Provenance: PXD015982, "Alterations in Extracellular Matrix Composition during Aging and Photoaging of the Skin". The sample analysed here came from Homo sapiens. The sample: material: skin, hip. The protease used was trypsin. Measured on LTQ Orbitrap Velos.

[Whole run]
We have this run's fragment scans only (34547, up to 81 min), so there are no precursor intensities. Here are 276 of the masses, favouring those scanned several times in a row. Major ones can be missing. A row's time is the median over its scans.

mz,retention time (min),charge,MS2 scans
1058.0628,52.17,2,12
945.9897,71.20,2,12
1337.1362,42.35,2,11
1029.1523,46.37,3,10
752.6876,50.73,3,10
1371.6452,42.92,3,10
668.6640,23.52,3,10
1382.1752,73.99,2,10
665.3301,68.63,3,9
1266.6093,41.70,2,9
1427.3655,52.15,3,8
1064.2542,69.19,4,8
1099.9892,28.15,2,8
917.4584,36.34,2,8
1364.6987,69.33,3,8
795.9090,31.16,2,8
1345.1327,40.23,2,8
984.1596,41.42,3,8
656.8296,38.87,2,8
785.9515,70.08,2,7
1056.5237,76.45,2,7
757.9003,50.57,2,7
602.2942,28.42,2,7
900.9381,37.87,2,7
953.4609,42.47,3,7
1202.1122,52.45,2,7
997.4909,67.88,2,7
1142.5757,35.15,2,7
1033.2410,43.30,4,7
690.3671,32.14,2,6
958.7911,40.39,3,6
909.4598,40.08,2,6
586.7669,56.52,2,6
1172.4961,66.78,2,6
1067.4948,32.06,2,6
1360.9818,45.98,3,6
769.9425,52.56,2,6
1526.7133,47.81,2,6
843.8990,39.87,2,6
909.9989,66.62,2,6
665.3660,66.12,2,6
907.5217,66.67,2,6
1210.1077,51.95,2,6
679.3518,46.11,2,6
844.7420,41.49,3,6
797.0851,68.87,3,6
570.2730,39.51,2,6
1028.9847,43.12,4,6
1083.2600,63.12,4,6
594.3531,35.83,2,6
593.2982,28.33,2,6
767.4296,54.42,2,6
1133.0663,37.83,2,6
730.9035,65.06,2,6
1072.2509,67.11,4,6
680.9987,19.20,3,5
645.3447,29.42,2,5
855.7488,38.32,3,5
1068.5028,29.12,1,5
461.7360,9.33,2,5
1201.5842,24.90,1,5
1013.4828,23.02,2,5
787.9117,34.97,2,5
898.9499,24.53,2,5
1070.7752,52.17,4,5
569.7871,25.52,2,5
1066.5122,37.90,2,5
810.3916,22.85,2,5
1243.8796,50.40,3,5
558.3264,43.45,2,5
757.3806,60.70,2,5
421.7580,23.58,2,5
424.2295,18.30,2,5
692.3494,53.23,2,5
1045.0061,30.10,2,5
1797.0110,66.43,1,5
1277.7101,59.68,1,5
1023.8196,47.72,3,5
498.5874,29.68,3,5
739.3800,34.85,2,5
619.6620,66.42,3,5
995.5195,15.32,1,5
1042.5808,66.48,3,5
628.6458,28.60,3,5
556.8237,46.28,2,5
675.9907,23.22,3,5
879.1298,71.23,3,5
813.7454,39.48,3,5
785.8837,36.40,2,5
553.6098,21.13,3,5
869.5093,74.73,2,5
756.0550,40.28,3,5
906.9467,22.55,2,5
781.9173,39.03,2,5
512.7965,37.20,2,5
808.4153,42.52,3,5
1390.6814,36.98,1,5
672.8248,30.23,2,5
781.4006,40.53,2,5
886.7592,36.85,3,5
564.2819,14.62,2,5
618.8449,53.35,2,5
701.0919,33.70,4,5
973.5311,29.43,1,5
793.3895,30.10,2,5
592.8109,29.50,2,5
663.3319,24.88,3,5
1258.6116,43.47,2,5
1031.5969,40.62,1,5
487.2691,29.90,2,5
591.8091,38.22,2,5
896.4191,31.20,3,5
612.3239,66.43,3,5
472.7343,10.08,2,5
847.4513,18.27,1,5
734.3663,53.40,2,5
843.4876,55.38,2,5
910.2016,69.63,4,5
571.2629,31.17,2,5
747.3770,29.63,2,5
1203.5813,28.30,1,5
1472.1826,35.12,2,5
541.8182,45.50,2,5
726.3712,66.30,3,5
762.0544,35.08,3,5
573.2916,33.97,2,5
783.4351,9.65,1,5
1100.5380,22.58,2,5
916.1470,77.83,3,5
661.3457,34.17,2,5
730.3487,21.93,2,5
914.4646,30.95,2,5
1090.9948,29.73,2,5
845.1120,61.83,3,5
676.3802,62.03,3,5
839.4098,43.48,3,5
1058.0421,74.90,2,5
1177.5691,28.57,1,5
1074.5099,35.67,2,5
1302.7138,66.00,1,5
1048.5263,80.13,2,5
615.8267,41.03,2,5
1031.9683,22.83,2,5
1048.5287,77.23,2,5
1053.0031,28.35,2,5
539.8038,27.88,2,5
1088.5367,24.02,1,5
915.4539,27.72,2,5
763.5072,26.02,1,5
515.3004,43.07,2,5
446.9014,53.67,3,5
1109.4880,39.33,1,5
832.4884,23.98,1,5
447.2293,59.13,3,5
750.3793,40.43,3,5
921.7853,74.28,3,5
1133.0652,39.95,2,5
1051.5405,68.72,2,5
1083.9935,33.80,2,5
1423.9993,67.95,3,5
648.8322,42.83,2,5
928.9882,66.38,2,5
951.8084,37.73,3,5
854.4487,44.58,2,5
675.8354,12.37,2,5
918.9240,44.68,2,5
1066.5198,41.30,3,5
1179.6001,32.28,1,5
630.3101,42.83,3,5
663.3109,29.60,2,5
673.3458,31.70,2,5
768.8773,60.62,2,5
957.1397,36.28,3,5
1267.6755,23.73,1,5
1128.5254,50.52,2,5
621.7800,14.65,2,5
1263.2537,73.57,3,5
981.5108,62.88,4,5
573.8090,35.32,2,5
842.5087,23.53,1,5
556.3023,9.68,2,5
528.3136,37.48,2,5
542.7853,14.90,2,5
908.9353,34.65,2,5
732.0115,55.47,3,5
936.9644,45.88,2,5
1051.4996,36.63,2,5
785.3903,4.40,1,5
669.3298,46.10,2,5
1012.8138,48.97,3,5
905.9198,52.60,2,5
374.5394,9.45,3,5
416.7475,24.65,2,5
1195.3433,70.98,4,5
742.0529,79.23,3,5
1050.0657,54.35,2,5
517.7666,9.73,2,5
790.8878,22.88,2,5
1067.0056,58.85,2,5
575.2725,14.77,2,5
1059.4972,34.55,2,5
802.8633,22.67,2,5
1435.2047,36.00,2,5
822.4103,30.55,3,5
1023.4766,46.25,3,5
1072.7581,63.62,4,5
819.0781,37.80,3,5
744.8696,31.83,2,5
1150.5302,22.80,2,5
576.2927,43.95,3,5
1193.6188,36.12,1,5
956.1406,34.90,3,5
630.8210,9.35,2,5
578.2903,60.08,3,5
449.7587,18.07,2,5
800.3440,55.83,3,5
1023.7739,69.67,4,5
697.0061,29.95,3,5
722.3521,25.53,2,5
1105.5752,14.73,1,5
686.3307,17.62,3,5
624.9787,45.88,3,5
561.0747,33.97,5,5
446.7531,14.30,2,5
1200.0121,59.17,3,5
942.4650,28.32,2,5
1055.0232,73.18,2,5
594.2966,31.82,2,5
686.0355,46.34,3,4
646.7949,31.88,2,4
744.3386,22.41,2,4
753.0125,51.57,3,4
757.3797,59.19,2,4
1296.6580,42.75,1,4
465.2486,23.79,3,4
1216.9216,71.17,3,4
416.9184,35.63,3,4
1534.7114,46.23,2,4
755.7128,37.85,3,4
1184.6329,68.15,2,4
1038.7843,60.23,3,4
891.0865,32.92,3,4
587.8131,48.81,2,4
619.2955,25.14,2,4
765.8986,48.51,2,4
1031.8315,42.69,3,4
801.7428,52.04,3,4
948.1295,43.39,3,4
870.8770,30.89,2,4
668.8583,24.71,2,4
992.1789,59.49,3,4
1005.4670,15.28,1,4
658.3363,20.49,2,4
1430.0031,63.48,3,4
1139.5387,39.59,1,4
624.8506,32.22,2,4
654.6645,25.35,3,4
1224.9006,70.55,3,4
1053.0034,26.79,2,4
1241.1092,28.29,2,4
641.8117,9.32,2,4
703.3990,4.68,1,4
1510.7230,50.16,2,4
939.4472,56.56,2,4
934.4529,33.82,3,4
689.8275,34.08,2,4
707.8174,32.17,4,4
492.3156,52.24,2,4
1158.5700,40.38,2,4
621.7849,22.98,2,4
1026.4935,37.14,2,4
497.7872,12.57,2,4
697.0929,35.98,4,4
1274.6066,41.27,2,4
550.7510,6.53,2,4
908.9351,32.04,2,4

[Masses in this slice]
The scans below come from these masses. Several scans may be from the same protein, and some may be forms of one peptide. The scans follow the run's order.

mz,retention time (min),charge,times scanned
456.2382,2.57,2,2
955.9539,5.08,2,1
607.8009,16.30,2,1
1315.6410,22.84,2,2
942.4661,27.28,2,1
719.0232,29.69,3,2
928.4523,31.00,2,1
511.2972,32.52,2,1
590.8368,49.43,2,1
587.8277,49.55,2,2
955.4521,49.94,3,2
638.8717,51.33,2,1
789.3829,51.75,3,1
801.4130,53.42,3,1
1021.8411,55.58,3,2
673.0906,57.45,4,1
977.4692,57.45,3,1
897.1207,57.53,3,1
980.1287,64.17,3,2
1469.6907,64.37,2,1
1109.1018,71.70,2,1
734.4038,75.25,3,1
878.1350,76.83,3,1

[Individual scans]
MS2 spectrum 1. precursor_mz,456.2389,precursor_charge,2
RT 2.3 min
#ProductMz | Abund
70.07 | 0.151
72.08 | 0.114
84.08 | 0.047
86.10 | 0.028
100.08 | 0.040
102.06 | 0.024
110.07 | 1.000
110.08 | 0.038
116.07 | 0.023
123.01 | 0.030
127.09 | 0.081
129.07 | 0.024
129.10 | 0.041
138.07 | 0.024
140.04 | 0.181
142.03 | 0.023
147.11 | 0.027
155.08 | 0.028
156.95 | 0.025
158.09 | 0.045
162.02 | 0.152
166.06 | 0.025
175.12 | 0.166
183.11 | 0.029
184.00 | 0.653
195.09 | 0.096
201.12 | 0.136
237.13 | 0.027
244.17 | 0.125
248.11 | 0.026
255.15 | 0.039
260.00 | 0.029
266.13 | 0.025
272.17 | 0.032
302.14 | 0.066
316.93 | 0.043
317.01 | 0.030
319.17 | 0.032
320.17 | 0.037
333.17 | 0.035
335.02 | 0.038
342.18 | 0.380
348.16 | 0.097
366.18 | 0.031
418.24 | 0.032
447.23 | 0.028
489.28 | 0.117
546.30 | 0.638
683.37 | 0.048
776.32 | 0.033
Proposed peptide: EVHGAVGSR - 99%
From: Myelin protein P0 (MPZ, P25189)
Annotated peaks: 72.08 Imm-V; 102.06 a1; 110.07 Imm-H; 129.07 int(GA); 158.09 y1-NH3; 175.12 y1; 195.09 int(HG); 201.12 a2; 237.13 int(VH); 266.13 int(HGA); 302.14 y3-NH3; 319.17 y3; 333.17 y7-H2O^2+; 342.18 y7^2+; 348.16 b3-H2O; 366.18 b3; 418.24 y4; 447.23 precursor-H2O^2+; 489.28 y5; 546.30 y6

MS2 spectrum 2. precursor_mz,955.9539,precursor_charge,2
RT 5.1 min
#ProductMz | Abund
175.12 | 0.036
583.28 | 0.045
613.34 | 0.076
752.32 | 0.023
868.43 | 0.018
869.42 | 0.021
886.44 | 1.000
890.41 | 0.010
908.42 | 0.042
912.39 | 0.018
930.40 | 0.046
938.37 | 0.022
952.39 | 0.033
Proposed peptide: unknown

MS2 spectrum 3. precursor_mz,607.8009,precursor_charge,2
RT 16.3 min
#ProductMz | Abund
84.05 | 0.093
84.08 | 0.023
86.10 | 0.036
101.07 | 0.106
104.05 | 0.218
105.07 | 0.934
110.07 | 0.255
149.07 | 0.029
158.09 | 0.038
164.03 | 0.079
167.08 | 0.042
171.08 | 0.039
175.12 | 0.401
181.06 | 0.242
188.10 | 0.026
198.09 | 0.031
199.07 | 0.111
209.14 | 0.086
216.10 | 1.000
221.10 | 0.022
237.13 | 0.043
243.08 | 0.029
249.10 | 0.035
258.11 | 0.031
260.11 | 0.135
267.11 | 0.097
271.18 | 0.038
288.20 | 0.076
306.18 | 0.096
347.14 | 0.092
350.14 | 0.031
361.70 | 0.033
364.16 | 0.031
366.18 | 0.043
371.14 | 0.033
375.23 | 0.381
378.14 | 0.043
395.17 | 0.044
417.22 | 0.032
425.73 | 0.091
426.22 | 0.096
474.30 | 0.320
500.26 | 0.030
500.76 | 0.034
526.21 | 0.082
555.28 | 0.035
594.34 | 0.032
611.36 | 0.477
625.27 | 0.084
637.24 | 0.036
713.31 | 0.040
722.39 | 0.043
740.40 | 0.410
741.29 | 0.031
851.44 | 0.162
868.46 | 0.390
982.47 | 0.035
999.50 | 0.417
Proposed peptide: SQMQEHVSLR - 99%
From: Collagen alpha-1(VI) chain (COL6A1, P12109)
Annotated peaks: 84.05 Imm-E-H2O; 86.10 Imm-L/I; 101.07 Imm-Q; 104.05 Imm-M; 110.07 Imm-H; 158.09 y1-NH3; 175.12 y1; 188.10 a2; 198.09 b2-H2O; 199.07 b2-NH3; 209.14 int(HV-CO); 216.10 b2; 237.13 int(HV); 249.10 int(EH-H2O); 258.11 int(QE); 260.11 int(QM); 267.11 int(EH); 271.18 y2-NH3; 288.20 y2; 306.18 y5^2+; 347.14 b3; 361.70 y6-H2O^2+; 366.18 int(EHV); 375.23 y3; 395.17 int(QEH); 425.73 y7-H2O^2+; 426.22 y7-NH3^2+; 474.30 y4; 500.26 y8^2+; 500.76 y8^2+ 13C; 526.21 int(MQEH); 555.28 y9-H2O^2+; 594.34 y5-NH3; 611.36 y5; 713.31 a6; 722.39 y6-H2O; 740.40 y6; 741.29 b6; 851.44 y7-NH3; 868.46 y7; 982.47 y8-NH3; 999.50 y8

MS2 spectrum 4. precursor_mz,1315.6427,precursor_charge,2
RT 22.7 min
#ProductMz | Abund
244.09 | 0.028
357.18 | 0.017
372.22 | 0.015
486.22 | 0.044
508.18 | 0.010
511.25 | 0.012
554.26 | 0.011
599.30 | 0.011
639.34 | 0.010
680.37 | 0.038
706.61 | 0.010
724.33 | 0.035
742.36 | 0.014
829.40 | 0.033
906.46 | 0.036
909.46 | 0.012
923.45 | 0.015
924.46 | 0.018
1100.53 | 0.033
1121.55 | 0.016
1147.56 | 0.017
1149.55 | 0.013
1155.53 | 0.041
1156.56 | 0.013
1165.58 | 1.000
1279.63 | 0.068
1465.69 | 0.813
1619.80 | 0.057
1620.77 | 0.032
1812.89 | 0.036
Proposed peptide: unassigned

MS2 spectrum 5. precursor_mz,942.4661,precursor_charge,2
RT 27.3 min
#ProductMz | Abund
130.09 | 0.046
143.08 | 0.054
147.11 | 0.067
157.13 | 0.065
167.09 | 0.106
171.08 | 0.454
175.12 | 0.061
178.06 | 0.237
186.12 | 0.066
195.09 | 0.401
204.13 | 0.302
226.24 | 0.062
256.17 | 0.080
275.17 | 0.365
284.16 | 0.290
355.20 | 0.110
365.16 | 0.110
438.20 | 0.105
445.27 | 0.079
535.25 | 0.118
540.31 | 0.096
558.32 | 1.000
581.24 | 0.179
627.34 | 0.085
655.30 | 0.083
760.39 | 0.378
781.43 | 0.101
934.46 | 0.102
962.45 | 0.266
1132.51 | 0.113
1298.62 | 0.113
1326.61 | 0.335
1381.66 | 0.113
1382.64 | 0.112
Proposed peptide: GHP(ox)GPP(ox)GPP(ox)GEQGLP(ox)GLAGK - 30%; else other - 70%
From: Collagen alpha-1(V) chain (COL5A1, P20908), if the peptide is right
Annotated peaks: 130.09 y1-NH3; 143.08 int(P(ox)G-CO); 147.11 y1; 167.09 a2; 171.08 int(P(ox)G); 186.12 y2-H2O; 195.09 b2; 204.13 y2; 275.17 y3; 284.16 int(GLP(ox)); 355.20 int(P(ox)GLA); 365.16 b4; 438.20 int(P(ox)GPP(ox)G); 445.27 y5; 535.25 int(P(ox)GPP(ox)GP); 558.32 y6; 655.30 b14-NH3^2+; 760.39 y16^2+; 1326.61 b14

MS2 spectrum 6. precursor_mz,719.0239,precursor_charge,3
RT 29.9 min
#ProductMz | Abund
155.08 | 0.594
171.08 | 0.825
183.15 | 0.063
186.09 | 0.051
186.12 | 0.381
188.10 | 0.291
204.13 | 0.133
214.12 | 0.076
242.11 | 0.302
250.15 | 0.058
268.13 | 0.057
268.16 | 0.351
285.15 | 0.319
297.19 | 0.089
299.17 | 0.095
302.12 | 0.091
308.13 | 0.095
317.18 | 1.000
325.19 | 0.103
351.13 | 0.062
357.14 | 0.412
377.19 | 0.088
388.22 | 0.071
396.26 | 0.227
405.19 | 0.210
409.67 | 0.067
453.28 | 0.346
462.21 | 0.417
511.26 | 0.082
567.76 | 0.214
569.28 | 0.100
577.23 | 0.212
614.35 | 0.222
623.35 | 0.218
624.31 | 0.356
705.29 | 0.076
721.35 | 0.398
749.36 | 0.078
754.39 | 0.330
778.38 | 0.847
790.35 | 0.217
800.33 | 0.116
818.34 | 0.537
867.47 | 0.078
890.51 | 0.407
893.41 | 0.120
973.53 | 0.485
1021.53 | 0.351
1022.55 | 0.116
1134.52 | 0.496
Proposed peptide: GPLGKP(ox)GLPGMP(ox)GADGPP(ox)GHP(ox)GK - 65%; else GPLGKPGLP(ox)GMP(ox)GADGPP(ox)GHP(ox)GK - 5%; else other - 30%
From: Collagen alpha-1(V) chain (COL5A1, P20908), if the peptide is right
Annotated peaks for the first candidate: 155.08 b2; 171.08 int(P(ox)G); 186.12 y2-H2O; 204.13 y2; 242.11 int(P(ox)GA); 250.15 b3-H2O; 268.16 b3; 297.19 a4; 299.17 y3-H2O; 302.12 int(GMP(ox)); 308.13 int(P(ox)GH); 317.18 y3; 325.19 b4; 357.14 int(P(ox)GAD); 396.26 int(PLGK); 405.19 int(PP(ox)GH); 453.28 b5; 511.26 y5; 567.76 y12^2+; 569.28 int(P(ox)GLPGM); 623.35 b7; 624.31 y6; 721.35 y7; 778.38 y8; 890.51 b10; 893.41 y9; 1021.53 b11; 1134.52 y12

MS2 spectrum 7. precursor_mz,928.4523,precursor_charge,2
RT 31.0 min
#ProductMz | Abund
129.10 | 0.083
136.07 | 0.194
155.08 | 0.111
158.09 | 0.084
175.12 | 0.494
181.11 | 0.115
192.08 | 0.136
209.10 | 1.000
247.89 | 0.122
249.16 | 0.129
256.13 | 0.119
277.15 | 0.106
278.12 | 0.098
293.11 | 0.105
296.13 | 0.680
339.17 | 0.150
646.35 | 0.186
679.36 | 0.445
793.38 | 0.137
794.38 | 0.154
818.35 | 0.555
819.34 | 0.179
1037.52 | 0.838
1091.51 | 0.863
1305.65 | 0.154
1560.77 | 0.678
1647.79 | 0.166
Proposed peptide: AHSPASTLPNSPGSTFER - 90%
From: Collagen alpha-1(XVII) chain (COL17A1, Q9UMD9)
Annotated peaks: 155.08 int(PG); 158.09 y1-NH3; 175.12 y1; 181.11 a2; 209.10 b2; 256.13 int(SPA); 278.12 b3-H2O; 296.13 b3; 793.38 y7; 1091.51 y10; 1305.65 y12; 1560.77 y15; 1647.79 y16

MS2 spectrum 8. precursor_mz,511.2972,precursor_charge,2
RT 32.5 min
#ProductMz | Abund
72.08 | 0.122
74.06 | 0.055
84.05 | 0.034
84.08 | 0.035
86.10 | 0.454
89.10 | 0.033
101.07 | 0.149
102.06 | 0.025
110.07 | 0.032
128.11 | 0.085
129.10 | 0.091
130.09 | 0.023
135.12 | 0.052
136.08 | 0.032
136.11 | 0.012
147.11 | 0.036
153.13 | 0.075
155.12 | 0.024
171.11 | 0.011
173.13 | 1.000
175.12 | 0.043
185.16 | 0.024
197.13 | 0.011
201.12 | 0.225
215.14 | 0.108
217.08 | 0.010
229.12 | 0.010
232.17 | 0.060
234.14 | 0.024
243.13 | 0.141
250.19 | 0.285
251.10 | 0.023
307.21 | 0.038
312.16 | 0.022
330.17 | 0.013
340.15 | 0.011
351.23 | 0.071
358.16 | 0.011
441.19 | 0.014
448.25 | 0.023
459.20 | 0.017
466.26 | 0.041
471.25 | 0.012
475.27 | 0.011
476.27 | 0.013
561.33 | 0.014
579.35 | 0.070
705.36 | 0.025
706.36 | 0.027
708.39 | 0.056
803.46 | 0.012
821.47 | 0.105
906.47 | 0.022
Proposed peptide: TVLEIDTPK(+6) - 99%
From: Collagen alpha-1(V) chain (COL5A1, P20908)
Annotated peaks: 72.08 Imm-V; 74.06 a1; 84.05 Imm-E-H2O; 86.10 Imm-L/I; 102.06 Imm-E; 135.12 y1-H2O; 136.11 y1-NH3; 153.13 y1; 173.13 a2; 201.12 b2; 215.14 int(LE-CO); 217.08 int(DT); 229.12 int(ID); 232.17 y2-H2O; 243.13 int(LE); 250.19 y2; 312.16 int(IDT-H2O); 330.17 int(IDT); 340.15 int(EID-H2O); 351.23 y3; 358.16 int(EID); 448.25 y4-H2O; 459.20 int(EIDT); 466.26 y4; 471.25 int(LEID); 561.33 y5-H2O; 579.35 y5; 708.39 y6; 803.46 y7-H2O; 821.47 y7

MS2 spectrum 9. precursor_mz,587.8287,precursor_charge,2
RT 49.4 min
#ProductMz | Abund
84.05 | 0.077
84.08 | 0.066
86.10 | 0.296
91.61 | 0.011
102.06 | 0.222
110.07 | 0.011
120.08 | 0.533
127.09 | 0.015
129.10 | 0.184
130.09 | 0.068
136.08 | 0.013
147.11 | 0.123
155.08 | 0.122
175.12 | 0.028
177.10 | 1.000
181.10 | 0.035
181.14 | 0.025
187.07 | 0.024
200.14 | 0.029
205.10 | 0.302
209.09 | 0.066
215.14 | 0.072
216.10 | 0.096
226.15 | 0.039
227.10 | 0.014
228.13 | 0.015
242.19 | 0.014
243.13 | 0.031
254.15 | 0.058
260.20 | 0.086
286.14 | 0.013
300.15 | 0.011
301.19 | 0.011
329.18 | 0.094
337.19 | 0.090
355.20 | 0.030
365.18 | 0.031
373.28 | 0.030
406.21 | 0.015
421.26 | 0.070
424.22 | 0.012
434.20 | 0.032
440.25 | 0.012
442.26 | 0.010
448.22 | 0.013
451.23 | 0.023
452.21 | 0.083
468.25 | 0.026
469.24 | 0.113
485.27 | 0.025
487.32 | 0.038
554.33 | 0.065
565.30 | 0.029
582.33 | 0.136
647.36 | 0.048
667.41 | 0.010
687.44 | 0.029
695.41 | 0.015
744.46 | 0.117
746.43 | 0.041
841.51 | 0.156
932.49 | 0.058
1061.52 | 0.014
Proposed peptide: GFEPGVTNILK - 99%
From: Periostin (POSTN, Q15063)
Annotated peaks: 84.05 Imm-E-H2O; 84.08 Imm-K-NH3; 86.10 Imm-L/I; 102.06 Imm-E; 120.08 Imm-F; 127.09 int(PG-CO); 129.10 y1-H2O; 130.09 y1-NH3; 147.11 y1; 155.08 int(PG); 177.10 a2; 200.14 int(NI-CO); 205.10 b2; 209.09 int(EP-H2O); 216.10 int(TN); 227.10 int(EP); 228.13 int(NI); 242.19 y2-H2O; 254.15 int(PGV); 260.20 y2; 329.18 int(TNI); 355.20 int(PGVT); 373.28 y3; 421.26 y8^2+; 469.24 int(PGVTN); 487.32 y4; 582.33 int(PGVTNI); 687.44 y6; 744.46 y7; 841.51 y8

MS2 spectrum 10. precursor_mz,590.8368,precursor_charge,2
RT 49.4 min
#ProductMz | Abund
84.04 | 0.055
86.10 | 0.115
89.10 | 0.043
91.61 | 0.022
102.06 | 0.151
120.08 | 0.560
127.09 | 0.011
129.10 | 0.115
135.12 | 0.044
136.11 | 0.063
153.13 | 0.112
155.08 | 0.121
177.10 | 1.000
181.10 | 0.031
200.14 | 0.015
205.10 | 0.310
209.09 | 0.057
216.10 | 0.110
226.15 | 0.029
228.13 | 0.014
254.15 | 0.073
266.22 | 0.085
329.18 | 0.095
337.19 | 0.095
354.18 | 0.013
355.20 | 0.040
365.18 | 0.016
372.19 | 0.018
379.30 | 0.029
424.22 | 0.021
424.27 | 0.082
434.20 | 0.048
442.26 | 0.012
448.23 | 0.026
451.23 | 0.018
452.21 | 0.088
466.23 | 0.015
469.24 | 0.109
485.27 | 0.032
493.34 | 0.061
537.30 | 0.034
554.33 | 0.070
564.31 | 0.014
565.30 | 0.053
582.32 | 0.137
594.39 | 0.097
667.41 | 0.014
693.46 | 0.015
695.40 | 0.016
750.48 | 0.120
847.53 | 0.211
Compared with scan 9, this peptide measures about 6.02 Da heavier. The peaks in common include scan 9's b2. Moved by the same mass: that scan's y1 to 153.13, y2 to 266.22, y3 to 379.30, y4 to 493.34, y6 to 693.46.
Proposed peptide: GFEPGVTNILK(+6) - 99%
From: Periostin (POSTN, Q15063)
Annotated peaks: 84.04 Imm-E-H2O; 86.10 Imm-L/I; 102.06 Imm-E; 120.08 Imm-F; 127.09 int(PG-CO); 135.12 y1-H2O; 136.11 y1-NH3; 153.13 y1; 155.08 int(PG); 177.10 a2; 200.14 int(NI-CO); 205.10 b2; 216.10 int(TN); 228.13 int(NI); 254.15 int(PGV); 266.22 y2; 329.18 int(TNI); 355.20 int(PGVT); 372.19 int(GVTN); 379.30 y3; 424.27 y8^2+; 442.26 int(TNIL); 469.24 int(PGVTN); 493.34 y4; 582.32 precursor-NH3^2+; 594.39 y5; 693.46 y6; 750.48 y7; 847.53 y8

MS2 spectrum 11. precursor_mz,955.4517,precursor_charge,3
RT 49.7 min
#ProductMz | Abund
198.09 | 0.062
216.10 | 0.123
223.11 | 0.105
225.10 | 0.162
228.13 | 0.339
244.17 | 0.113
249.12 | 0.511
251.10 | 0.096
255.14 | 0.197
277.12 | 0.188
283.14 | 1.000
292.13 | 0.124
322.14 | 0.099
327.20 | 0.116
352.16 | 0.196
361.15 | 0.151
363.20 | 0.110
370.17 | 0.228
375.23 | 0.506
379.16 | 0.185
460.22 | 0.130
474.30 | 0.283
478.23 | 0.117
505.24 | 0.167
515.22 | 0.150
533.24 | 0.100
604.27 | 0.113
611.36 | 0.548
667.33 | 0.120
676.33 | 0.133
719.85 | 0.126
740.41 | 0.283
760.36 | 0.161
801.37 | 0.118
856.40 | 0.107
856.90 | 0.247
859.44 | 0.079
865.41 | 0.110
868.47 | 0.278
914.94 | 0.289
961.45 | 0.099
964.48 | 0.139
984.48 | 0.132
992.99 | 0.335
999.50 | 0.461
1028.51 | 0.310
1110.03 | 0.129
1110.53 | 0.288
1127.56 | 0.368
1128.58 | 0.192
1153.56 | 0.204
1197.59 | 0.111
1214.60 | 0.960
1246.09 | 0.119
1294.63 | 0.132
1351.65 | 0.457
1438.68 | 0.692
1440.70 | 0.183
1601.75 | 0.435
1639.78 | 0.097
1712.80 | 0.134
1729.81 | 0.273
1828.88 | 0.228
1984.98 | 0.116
Relative to scan 3, this peptide measures about 1649.75 Da heavier. The peaks in common include that scan's y3, y4, y5, y6, y7 and y8.
Proposed peptide: FEPGQSYAGVVQYSHSQMQEHVSLR - 99%
From: Collagen alpha-1(VI) chain (COL6A1, P12109)
Annotated peaks: 198.09 int(QS-H2O); 216.10 int(QS); 223.11 int(SY-CO); 225.10 int(SH); 228.13 int(VQ); 249.12 a2; 251.10 int(SY); 277.12 b2; 283.14 int(PGQ); 292.13 int(QY); 322.14 int(SYA); 327.20 int(VVQ); 361.15 int(QSY-H2O); 370.17 int(PGQS); 375.23 y3; 379.16 int(QSY); 474.30 y4; 478.23 int(VQYS); 533.24 int(PGQSY); 604.27 int(PGQSYA); 611.36 y5; 667.33 y11-H2O^2+; 676.33 y11^2+; 719.85 y12^2+; 740.41 y6; 801.37 y13^2+; 856.40 y14-H2O^2+; 856.90 y14-NH3^2+; 865.41 y14^2+; 868.47 y7; 914.94 y15^2+; 964.48 y16^2+; 984.48 y17-NH3^2+; 992.99 y17^2+; 999.50 y8; 1028.51 y18^2+; 1110.03 y19^2+; 1110.53 y9-NH3; 1127.56 y9; 1153.56 y20^2+; 1214.60 y10; 1246.09 y22^2+; 1294.63 y23^2+; 1351.65 y11; 1438.68 y12; 1601.75 y13; 1712.80 y14-NH3; 1729.81 y14; 1828.88 y15; 1984.98 y17

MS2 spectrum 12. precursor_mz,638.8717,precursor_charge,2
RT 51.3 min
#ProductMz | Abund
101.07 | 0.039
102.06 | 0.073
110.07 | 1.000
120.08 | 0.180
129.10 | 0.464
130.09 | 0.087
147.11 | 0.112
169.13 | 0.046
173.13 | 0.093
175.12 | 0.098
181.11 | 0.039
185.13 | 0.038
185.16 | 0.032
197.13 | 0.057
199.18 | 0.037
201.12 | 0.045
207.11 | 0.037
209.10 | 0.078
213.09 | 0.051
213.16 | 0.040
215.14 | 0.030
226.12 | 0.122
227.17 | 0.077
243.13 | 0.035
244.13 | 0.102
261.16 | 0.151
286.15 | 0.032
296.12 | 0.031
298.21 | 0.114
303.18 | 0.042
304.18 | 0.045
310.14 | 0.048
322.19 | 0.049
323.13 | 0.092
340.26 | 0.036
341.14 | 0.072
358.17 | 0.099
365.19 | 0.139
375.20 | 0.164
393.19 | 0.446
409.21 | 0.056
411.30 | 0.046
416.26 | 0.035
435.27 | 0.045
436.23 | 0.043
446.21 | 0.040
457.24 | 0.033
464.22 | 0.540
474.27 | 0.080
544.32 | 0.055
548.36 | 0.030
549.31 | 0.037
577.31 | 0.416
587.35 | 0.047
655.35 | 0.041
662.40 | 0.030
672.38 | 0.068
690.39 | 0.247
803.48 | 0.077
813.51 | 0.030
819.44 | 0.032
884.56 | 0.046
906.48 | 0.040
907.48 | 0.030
Proposed peptide: (fo)-NLHALILVNNK - 90%
From: Decorin (DCN, P07585)
Annotated peaks: 110.07 Imm-H; 129.10 y1-H2O; 130.09 y1-NH3; 147.11 y1; 181.11 int(HA-CO); 185.13 int(AL); 185.16 int(LV-CO); 199.18 int(LI-CO); 209.10 int(HA); 213.16 int(LV); 227.17 int(LI); 244.13 y2-NH3; 261.16 y2; 298.21 int(ALI); 322.19 int(LHA); 340.26 int(LIL); 358.17 y3-NH3; 365.19 a3; 375.20 y3; 393.19 b3; 411.30 int(ALIL); 436.23 a4; 446.21 b4-H2O; 457.24 y4-NH3; 464.22 b4; 474.27 y4; 549.31 a5; 577.31 b5; 587.35 y5; 662.40 a6; 672.38 b6-H2O; 690.39 b6; 803.48 b7; 813.51 y7; 884.56 y8

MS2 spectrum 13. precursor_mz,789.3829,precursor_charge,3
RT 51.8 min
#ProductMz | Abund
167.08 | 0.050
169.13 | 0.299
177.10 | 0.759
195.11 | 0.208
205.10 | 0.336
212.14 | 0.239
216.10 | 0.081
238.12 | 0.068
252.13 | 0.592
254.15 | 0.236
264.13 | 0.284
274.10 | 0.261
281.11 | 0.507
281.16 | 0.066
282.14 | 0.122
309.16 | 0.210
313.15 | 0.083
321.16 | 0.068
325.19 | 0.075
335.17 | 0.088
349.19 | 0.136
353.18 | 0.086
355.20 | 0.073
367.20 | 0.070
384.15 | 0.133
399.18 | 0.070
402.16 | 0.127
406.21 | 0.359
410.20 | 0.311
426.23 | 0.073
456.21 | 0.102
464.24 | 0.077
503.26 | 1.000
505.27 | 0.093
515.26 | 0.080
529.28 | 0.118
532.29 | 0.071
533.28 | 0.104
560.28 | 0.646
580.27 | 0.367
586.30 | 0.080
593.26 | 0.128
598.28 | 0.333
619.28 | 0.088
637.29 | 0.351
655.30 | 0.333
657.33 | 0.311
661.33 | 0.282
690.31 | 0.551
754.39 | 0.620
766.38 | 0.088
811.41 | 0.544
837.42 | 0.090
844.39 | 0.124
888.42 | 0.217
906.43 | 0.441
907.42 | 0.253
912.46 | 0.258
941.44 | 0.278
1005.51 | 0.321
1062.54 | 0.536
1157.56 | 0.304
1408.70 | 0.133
Proposed peptide: PPGPPGPPGLGGNFAAQMAGGFDEK - 50%; else other - 50%
From: Collagen alpha-1(II) chain (COL2A1, P02458), if the peptide is right
Annotated peaks: 177.10 b2-H2O; 195.11 b2; 252.13 b3; 309.16 int(GPPG); 325.19 int(PGLG); 349.19 b4; 406.21 int(PGPPG); 503.26 b6; 754.39 b9

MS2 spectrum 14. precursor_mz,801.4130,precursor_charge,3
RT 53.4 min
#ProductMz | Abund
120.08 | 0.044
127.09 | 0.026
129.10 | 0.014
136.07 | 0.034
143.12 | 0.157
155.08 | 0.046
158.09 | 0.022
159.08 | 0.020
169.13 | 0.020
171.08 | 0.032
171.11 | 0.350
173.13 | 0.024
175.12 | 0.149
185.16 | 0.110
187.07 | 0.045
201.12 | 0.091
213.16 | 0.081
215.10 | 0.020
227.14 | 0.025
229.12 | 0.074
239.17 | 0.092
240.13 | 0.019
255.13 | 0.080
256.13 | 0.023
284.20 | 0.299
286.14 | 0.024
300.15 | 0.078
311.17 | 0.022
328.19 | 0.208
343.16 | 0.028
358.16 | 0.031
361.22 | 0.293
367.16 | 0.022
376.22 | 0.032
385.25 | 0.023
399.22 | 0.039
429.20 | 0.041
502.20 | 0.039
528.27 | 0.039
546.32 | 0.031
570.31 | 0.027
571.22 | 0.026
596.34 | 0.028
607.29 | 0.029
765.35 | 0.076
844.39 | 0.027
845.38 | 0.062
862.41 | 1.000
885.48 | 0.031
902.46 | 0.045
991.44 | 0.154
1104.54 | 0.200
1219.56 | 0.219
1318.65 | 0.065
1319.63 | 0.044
Proposed peptide: (cam)-IDIYHYELDIKPEKC(cam)PRR - 40%; else other - 60%
From: Protein argonaute-2 (AGO2, Q9UKV8), if the peptide is right
Annotated peaks: 136.07 Imm-Y; 143.12 a1; 158.09 y1-NH3; 171.11 b1; 175.12 y1; 201.12 int(DI-CO); 229.12 int(DI); 286.14 b2; 358.16 int(ELD); 399.22 b3; 844.39 b6-H2O; 862.41 b6; 991.44 b7; 1104.54 b8; 1219.56 b9

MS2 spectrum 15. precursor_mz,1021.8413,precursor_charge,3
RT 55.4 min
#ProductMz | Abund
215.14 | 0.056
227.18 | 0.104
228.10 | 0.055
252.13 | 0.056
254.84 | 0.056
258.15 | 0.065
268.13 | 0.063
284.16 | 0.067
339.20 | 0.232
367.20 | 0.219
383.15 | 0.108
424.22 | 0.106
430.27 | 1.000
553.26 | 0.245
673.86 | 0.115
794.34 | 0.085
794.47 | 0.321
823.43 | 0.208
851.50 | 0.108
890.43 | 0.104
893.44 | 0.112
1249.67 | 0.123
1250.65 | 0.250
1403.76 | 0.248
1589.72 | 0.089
Proposed peptide: GIP(ox)GPVGEQGLP(ox)GSP(ox)GPDGPPGPM(ox)GPPGLP(ox)GLK - 25%; else GIP(ox)GP(ox)VGEQGLPGSP(ox)GPDGPP(ox)GPMGPPGLP(ox)GLK - 10%; else other - 65%
From: Collagen alpha-1(V) chain (COL5A1, P20908), if the peptide is right
Annotated peaks for the first candidate: 252.13 int(GPP); 268.13 int(P(ox)GP); 284.16 b3; 367.20 int(P(ox)GPV); 383.15 int(P(ox)GPD); 424.22 int(P(ox)GPVG); 430.27 y4; 553.26 int(P(ox)GPVGE); 673.86 y14^2+; 794.47 y8; 851.50 y9; 890.43 b10-H2O; 893.44 y19^2+; 1249.67 y13; 1403.76 y15

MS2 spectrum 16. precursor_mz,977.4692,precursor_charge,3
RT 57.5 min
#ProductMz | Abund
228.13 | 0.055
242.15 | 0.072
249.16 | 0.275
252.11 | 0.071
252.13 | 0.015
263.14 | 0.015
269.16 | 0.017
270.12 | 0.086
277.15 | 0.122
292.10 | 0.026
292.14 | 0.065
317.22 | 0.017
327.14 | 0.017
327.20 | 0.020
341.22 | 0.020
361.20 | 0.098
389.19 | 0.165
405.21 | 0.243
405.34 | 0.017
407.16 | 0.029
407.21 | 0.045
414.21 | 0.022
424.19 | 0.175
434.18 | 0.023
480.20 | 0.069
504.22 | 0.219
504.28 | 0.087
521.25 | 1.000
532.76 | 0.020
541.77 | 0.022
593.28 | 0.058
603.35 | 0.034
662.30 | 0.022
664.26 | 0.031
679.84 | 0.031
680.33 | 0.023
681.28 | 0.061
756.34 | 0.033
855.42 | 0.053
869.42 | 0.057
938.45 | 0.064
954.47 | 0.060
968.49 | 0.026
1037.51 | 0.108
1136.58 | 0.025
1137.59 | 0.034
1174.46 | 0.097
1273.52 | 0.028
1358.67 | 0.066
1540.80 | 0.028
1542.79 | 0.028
Proposed peptide: YIQVVYLHNNNISVVGSSDFC(cam)PPGHN - 90%
From: Decorin (DCN, P07585)
Annotated peaks: 228.13 int(QV); 242.15 int(IQ); 249.16 a2; 252.11 y2-H2O; 252.13 int(PPG); 263.14 int(VY); 270.12 y2; 277.15 b2; 292.14 int(PGH); 327.14 y3; 327.20 int(QVV); 341.22 int(IQV); 389.19 int(PPGH); 405.21 b3; 407.16 y4-NH3; 414.21 int(YLH); 424.19 y4; 480.20 int(HNNN); 504.22 y5-NH3; 504.28 b4; 521.25 y5; 603.35 b5; 664.26 y6-NH3; 679.84 b11^2+; 681.28 y6; 1174.46 y11; 1273.52 y12; 1358.67 b11; 1540.80 b13-H2O

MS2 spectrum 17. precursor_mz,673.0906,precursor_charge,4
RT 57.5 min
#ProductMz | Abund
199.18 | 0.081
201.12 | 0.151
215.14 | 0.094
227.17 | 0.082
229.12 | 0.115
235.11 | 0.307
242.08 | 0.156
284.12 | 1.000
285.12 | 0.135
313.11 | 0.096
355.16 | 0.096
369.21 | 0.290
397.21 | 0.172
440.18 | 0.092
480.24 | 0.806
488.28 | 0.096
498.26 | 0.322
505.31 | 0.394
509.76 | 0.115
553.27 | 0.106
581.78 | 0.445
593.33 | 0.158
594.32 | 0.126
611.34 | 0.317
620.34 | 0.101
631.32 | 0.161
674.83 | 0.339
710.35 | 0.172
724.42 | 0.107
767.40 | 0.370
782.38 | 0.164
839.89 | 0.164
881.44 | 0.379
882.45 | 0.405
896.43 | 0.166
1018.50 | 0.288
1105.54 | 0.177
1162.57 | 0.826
Proposed peptide: SSPADITILLDGSASVGSHNFDTTKR - 99%
From: Collagen alpha-1(VI) chain (COL6A1, P12109)
Annotated peaks: 199.18 int(IL-CO); 201.12 int(DI-CO); 215.14 int(IT); 227.17 int(IL); 229.12 int(DI); 284.12 int(PAD); 397.21 int(PADI); 440.18 b5-H2O; 488.28 y4-NH3; 498.26 int(PADIT); 505.31 y4; 509.76 y8^2+; 553.27 y9^2+; 581.78 y10^2+; 611.34 int(PADITI); 620.34 y5; 631.32 y11^2+; 674.83 y12^2+; 710.35 y13^2+; 767.40 y6; 782.38 y15^2+; 839.89 y16^2+; 881.44 y7; 882.45 y7 13C; 896.43 y17^2+; 1018.50 y8; 1105.54 y9; 1162.57 y10

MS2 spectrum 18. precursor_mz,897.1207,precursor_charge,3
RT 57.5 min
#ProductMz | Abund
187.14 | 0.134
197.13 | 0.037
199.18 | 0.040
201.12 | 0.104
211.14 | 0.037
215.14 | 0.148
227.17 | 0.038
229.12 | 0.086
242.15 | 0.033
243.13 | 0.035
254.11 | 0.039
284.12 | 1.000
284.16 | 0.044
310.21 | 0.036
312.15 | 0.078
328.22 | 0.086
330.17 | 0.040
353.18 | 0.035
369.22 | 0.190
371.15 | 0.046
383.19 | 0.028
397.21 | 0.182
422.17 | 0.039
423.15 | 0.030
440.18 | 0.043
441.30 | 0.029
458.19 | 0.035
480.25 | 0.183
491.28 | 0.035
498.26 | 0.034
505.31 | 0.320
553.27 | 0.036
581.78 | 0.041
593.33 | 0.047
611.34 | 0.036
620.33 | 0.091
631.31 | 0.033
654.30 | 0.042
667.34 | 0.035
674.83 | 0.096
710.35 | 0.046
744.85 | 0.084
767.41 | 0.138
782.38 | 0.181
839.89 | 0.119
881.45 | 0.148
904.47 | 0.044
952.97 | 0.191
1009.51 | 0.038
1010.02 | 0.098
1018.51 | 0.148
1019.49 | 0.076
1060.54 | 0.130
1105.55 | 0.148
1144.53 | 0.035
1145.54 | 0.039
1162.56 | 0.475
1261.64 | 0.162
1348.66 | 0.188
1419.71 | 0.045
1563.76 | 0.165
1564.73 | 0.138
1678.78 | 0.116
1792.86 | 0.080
Proposed peptide: (pyro)-QSLSQAGEQIHVSLPLSQQVANESR - 60%; else other - 40%
From: Isoform 2 of Oxysterol-binding protein-related protein 6 (OSBPL6, Q9BZF3-2) (or a close relative), if the peptide is right
Annotated peaks: 284.16 a3; 312.15 b3; 581.78 b11^2+; 631.31 b12^2+; 674.83 b13^2+; 1009.51 y18-NH3^2+; 1018.51 y9; 1144.53 b11-H2O; 1145.54 b11-NH3; 1162.56 b11; 1261.64 b12; 1348.66 b13

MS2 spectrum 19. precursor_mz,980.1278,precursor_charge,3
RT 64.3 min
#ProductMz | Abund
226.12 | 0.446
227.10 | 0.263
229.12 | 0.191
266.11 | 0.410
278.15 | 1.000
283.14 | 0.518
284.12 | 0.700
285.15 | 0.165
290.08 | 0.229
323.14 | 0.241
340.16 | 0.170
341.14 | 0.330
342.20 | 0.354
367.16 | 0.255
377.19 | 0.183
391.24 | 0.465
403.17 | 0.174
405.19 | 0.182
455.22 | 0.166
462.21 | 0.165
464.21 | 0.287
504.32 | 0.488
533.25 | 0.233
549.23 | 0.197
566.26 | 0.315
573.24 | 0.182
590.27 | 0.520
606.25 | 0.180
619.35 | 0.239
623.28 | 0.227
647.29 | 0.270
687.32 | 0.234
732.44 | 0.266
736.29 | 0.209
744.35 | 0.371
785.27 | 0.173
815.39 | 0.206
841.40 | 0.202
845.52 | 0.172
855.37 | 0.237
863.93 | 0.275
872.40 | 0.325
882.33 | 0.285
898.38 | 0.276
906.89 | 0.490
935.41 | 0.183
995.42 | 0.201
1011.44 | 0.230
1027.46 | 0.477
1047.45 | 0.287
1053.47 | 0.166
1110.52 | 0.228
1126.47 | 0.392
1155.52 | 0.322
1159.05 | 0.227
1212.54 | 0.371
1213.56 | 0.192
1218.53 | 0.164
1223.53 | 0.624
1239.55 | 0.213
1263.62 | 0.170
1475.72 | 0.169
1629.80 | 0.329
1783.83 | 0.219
Proposed peptide: GPEGPQGPP(ox)GHQGPPGPDEC(cam)EILDIIMK - 70%; else other - 30%
From: Collagen alpha-1(VI) chain (COL6A1, P12109), if the peptide is right
Annotated peaks: 226.12 int(PQ); 227.10 int(PE); 229.12 int(LD); 266.11 b3-H2O; 278.15 y2; 283.14 int(GPQ); 284.12 b3; 290.08 int(EC(cam)); 323.14 b4-H2O; 340.16 int(GPQG); 341.14 b4; 342.20 int(ILD); 367.16 int(PGPD); 391.24 y3; 403.17 int(C(cam)EI); 405.19 int(PP(ox)GH); 464.21 int(PPGPD); 504.32 y4; 533.25 int(PP(ox)GHQ); 549.23 b6-NH3; 566.26 b6; 590.27 int(PP(ox)GHQG); 606.25 b7-NH3; 619.35 y5; 623.28 b7; 732.44 y6; 815.39 y14^2+; 845.52 y7; 863.93 y15^2+; 872.40 b10-H2O; 1027.46 b11; 1047.45 b21^2+; 1155.52 b12; 1212.54 b13; 1263.62 y10; 1475.72 y12; 1629.80 y14; 1783.83 y16

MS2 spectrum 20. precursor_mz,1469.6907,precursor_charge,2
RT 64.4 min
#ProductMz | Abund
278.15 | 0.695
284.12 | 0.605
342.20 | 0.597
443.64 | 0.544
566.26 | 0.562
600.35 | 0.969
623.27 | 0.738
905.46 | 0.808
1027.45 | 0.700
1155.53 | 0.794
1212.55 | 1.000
Proposed peptide: GPEGPQGPP(ox)GHQGPPGPDEC(cam)EILDIIMK - 35%; else other - 65%
From: Collagen alpha-1(VI) chain (COL6A1, P12109), if the peptide is right
Annotated peaks: 278.15 y2; 284.12 b3; 342.20 int(ILD); 566.26 b6; 623.27 b7; 1027.45 b11; 1155.53 b12; 1212.55 b13

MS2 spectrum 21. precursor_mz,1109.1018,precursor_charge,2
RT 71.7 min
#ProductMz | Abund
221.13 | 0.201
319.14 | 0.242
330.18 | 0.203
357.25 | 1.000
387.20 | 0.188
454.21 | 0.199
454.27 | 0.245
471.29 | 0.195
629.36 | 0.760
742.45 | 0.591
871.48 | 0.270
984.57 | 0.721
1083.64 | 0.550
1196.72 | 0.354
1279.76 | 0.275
Proposed peptide: VTFNGLNQM(ox)IVIELGTNPLK - 90%
From: Decorin (DCN, P07585)
Annotated peaks: 319.14 int(FNG); 330.18 b3-H2O; 357.25 y3; 454.27 y4-NH3; 471.29 y4; 629.36 y6; 742.45 y7; 871.48 y8; 984.57 y9; 1083.64 y10; 1196.72 y11; 1279.76 y12-CH4SO

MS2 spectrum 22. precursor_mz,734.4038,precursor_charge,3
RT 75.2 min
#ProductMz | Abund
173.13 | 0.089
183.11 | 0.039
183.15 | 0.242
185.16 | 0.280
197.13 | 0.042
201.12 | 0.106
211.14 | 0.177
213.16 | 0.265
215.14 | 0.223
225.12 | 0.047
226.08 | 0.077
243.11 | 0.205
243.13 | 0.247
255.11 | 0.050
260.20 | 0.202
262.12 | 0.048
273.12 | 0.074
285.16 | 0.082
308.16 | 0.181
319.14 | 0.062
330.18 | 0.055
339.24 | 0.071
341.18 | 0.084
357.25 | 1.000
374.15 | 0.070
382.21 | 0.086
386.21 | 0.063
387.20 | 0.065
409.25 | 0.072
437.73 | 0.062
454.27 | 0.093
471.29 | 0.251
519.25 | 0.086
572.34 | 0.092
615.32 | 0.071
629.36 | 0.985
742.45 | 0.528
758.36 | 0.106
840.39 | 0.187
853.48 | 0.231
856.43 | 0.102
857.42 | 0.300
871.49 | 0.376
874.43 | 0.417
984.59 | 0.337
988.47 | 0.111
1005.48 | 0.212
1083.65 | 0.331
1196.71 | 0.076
Relative to scan 21, the neutral mass is about 16.00 Da lighter. Shared peaks include scan 21's y3, y4, y6, y7, y8, y9, y10 and y11.
Proposed peptide: VTFNGLNQMIVIELGTNPLK - 99%
From: Decorin (DCN, P07585)
Annotated peaks: 173.13 a2; 183.11 b2-H2O; 183.15 int(PL-CO); 185.16 int(IV-CO); 201.12 b2; 211.14 int(PL); 213.16 int(IV); 215.14 int(IE-CO); 225.12 int(IE-H2O); 243.11 int(NQ); 243.13 int(IE); 255.11 int(GTN-H2O); 260.20 y2; 262.12 int(FN); 273.12 int(GTN); 285.16 int(NGL); 319.14 int(FNG); 330.18 b3-H2O; 339.24 y3-H2O; 357.25 y3; 374.15 int(NQM); 454.27 y4-NH3; 471.29 y4; 519.25 b5; 572.34 y5; 615.32 b6-NH3; 629.36 y6; 742.45 y7; 853.48 y8-H2O; 856.43 b8-H2O; 857.42 b8-NH3; 871.49 y8; 874.43 b8; 984.59 y9; 988.47 b9-NH3; 1005.48 b9; 1083.65 y10; 1196.71 y11

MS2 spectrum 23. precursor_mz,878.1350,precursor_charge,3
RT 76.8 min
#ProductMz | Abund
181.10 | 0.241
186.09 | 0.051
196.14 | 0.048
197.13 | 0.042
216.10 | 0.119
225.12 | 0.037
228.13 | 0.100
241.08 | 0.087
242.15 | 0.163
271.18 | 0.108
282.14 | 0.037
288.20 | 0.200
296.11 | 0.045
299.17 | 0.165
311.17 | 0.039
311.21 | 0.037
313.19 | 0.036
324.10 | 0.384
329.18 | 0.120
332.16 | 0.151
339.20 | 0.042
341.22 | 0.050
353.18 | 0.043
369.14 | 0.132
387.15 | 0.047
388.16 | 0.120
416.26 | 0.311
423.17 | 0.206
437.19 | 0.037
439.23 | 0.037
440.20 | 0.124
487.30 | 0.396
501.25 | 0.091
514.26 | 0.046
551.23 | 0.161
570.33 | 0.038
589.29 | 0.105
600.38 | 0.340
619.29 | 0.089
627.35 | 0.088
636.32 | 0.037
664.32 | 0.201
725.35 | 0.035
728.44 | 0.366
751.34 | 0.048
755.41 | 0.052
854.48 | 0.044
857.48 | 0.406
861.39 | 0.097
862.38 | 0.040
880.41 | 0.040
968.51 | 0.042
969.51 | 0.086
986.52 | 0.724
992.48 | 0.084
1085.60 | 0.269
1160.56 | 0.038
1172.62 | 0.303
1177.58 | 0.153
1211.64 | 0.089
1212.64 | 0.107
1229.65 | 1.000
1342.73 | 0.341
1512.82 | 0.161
Proposed peptide: YC(cam)VQLSQIQGLIGSVEEQLAQLR - 90%
From: Keratin, type I cytoskeletal 17 (KRT17, Q04695) (or a close relative)
Annotated peaks: 186.09 int(QG); 216.10 int(SQ); 228.13 int(VQ); 242.15 int(QL); 271.18 y2-NH3; 288.20 y2; 296.11 a2; 299.17 int(IQG); 311.17 int(QLS-H2O); 313.19 int(QLA); 324.10 b2; 329.18 int(QLS); 341.22 int(VQL); 369.14 int(EEQ-H2O); 387.15 int(EEQ); 388.16 int(C(cam)VQ); 416.26 y3; 423.17 b3; 487.30 y4; 501.25 int(C(cam)VQL); 551.23 b4; 600.38 y5; 636.32 a5; 664.32 b5; 728.44 y6; 751.34 b6; 857.48 y7; 861.39 b7-H2O; 862.38 b7-NH3; 968.51 y8-H2O; 986.52 y8; 992.48 b8; 1085.60 y9; 1172.62 y10; 1177.58 b10; 1211.64 y11-H2O; 1212.64 y11-H2O 13C; 1229.65 y11; 1342.73 y12; 1512.82 y14

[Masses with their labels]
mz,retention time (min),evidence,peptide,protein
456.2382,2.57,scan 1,EVHGAVGSR,MPZ
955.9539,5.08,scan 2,unassigned,-
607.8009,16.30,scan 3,SQMQEHVSLR,COL6A1
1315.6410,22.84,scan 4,unassigned,-
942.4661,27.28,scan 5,GHP(ox)GPP(ox)GPP(ox)GEQGLP(ox)GLAGK (only a guess),"COL5A1, if the peptide is right"
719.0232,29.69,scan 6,GPLGKP(ox)GLPGMP(ox)GADGPP(ox)GHP(ox)GK (uncertain),"COL5A1, if the peptide is right"
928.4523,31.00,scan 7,AHSPASTLPNSPGSTFER,COL17A1
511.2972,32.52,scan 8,TVLEIDTPK(+6),COL5A1
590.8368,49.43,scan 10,GFEPGVTNILK(+6),POSTN
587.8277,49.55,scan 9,GFEPGVTNILK,POSTN
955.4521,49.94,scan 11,FEPGQSYAGVVQYSHSQMQEHVSLR,COL6A1
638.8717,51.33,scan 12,(fo)-NLHALILVNNK,DCN
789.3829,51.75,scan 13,PPGPPGPPGLGGNFAAQMAGGFDEK (only a guess),"COL2A1, if the peptide is right"
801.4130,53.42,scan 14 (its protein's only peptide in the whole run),(cam)-IDIYHYELDIKPEKC(cam)PRR (only a guess),"AGO2, if the peptide is right (rests on one peptide)"
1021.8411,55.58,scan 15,GIP(ox)GPVGEQGLP(ox)GSP(ox)GPDGPPGPM(ox)GPPGLP(ox)GLK (only a guess),"COL5A1, if the peptide is right"
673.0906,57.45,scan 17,SSPADITILLDGSASVGSHNFDTTKR,COL6A1
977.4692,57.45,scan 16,YIQVVYLHNNNISVVGSSDFC(cam)PPGHN,DCN
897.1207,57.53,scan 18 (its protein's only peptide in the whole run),(pyro)-QSLSQAGEQIHVSLPLSQQVANESR (uncertain),"OSBPL6 (or a close relative), if the peptide is right (rests on one peptide)"
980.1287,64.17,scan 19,GPEGPQGPP(ox)GHQGPPGPDEC(cam)EILDIIMK (uncertain),"COL6A1, if the peptide is right"
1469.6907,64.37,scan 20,GPEGPQGPP(ox)GHQGPPGPDEC(cam)EILDIIMK (only a guess),"COL6A1, if the peptide is right"
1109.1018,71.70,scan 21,VTFNGLNQM(ox)IVIELGTNPLK,DCN
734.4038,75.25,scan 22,VTFNGLNQMIVIELGTNPLK,DCN
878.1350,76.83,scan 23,YC(cam)VQLSQIQGLIGSVEEQLAQLR,KRT17 (or a close relative)

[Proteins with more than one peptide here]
- Scans 3, 11 and 17: 3 peptides of Collagen alpha-1(VI) chain (COL6A1, P12109). These scans cover residues 653-677 and 825-850 of its 1028 residues. Scans 19 and 20 may belong here too.
- Scans 12, 16, 21 and 22: 3 peptides of Decorin (DCN, P07585). These scans cover residues 106-116, 168-187 and 293-318 of its 359 residues.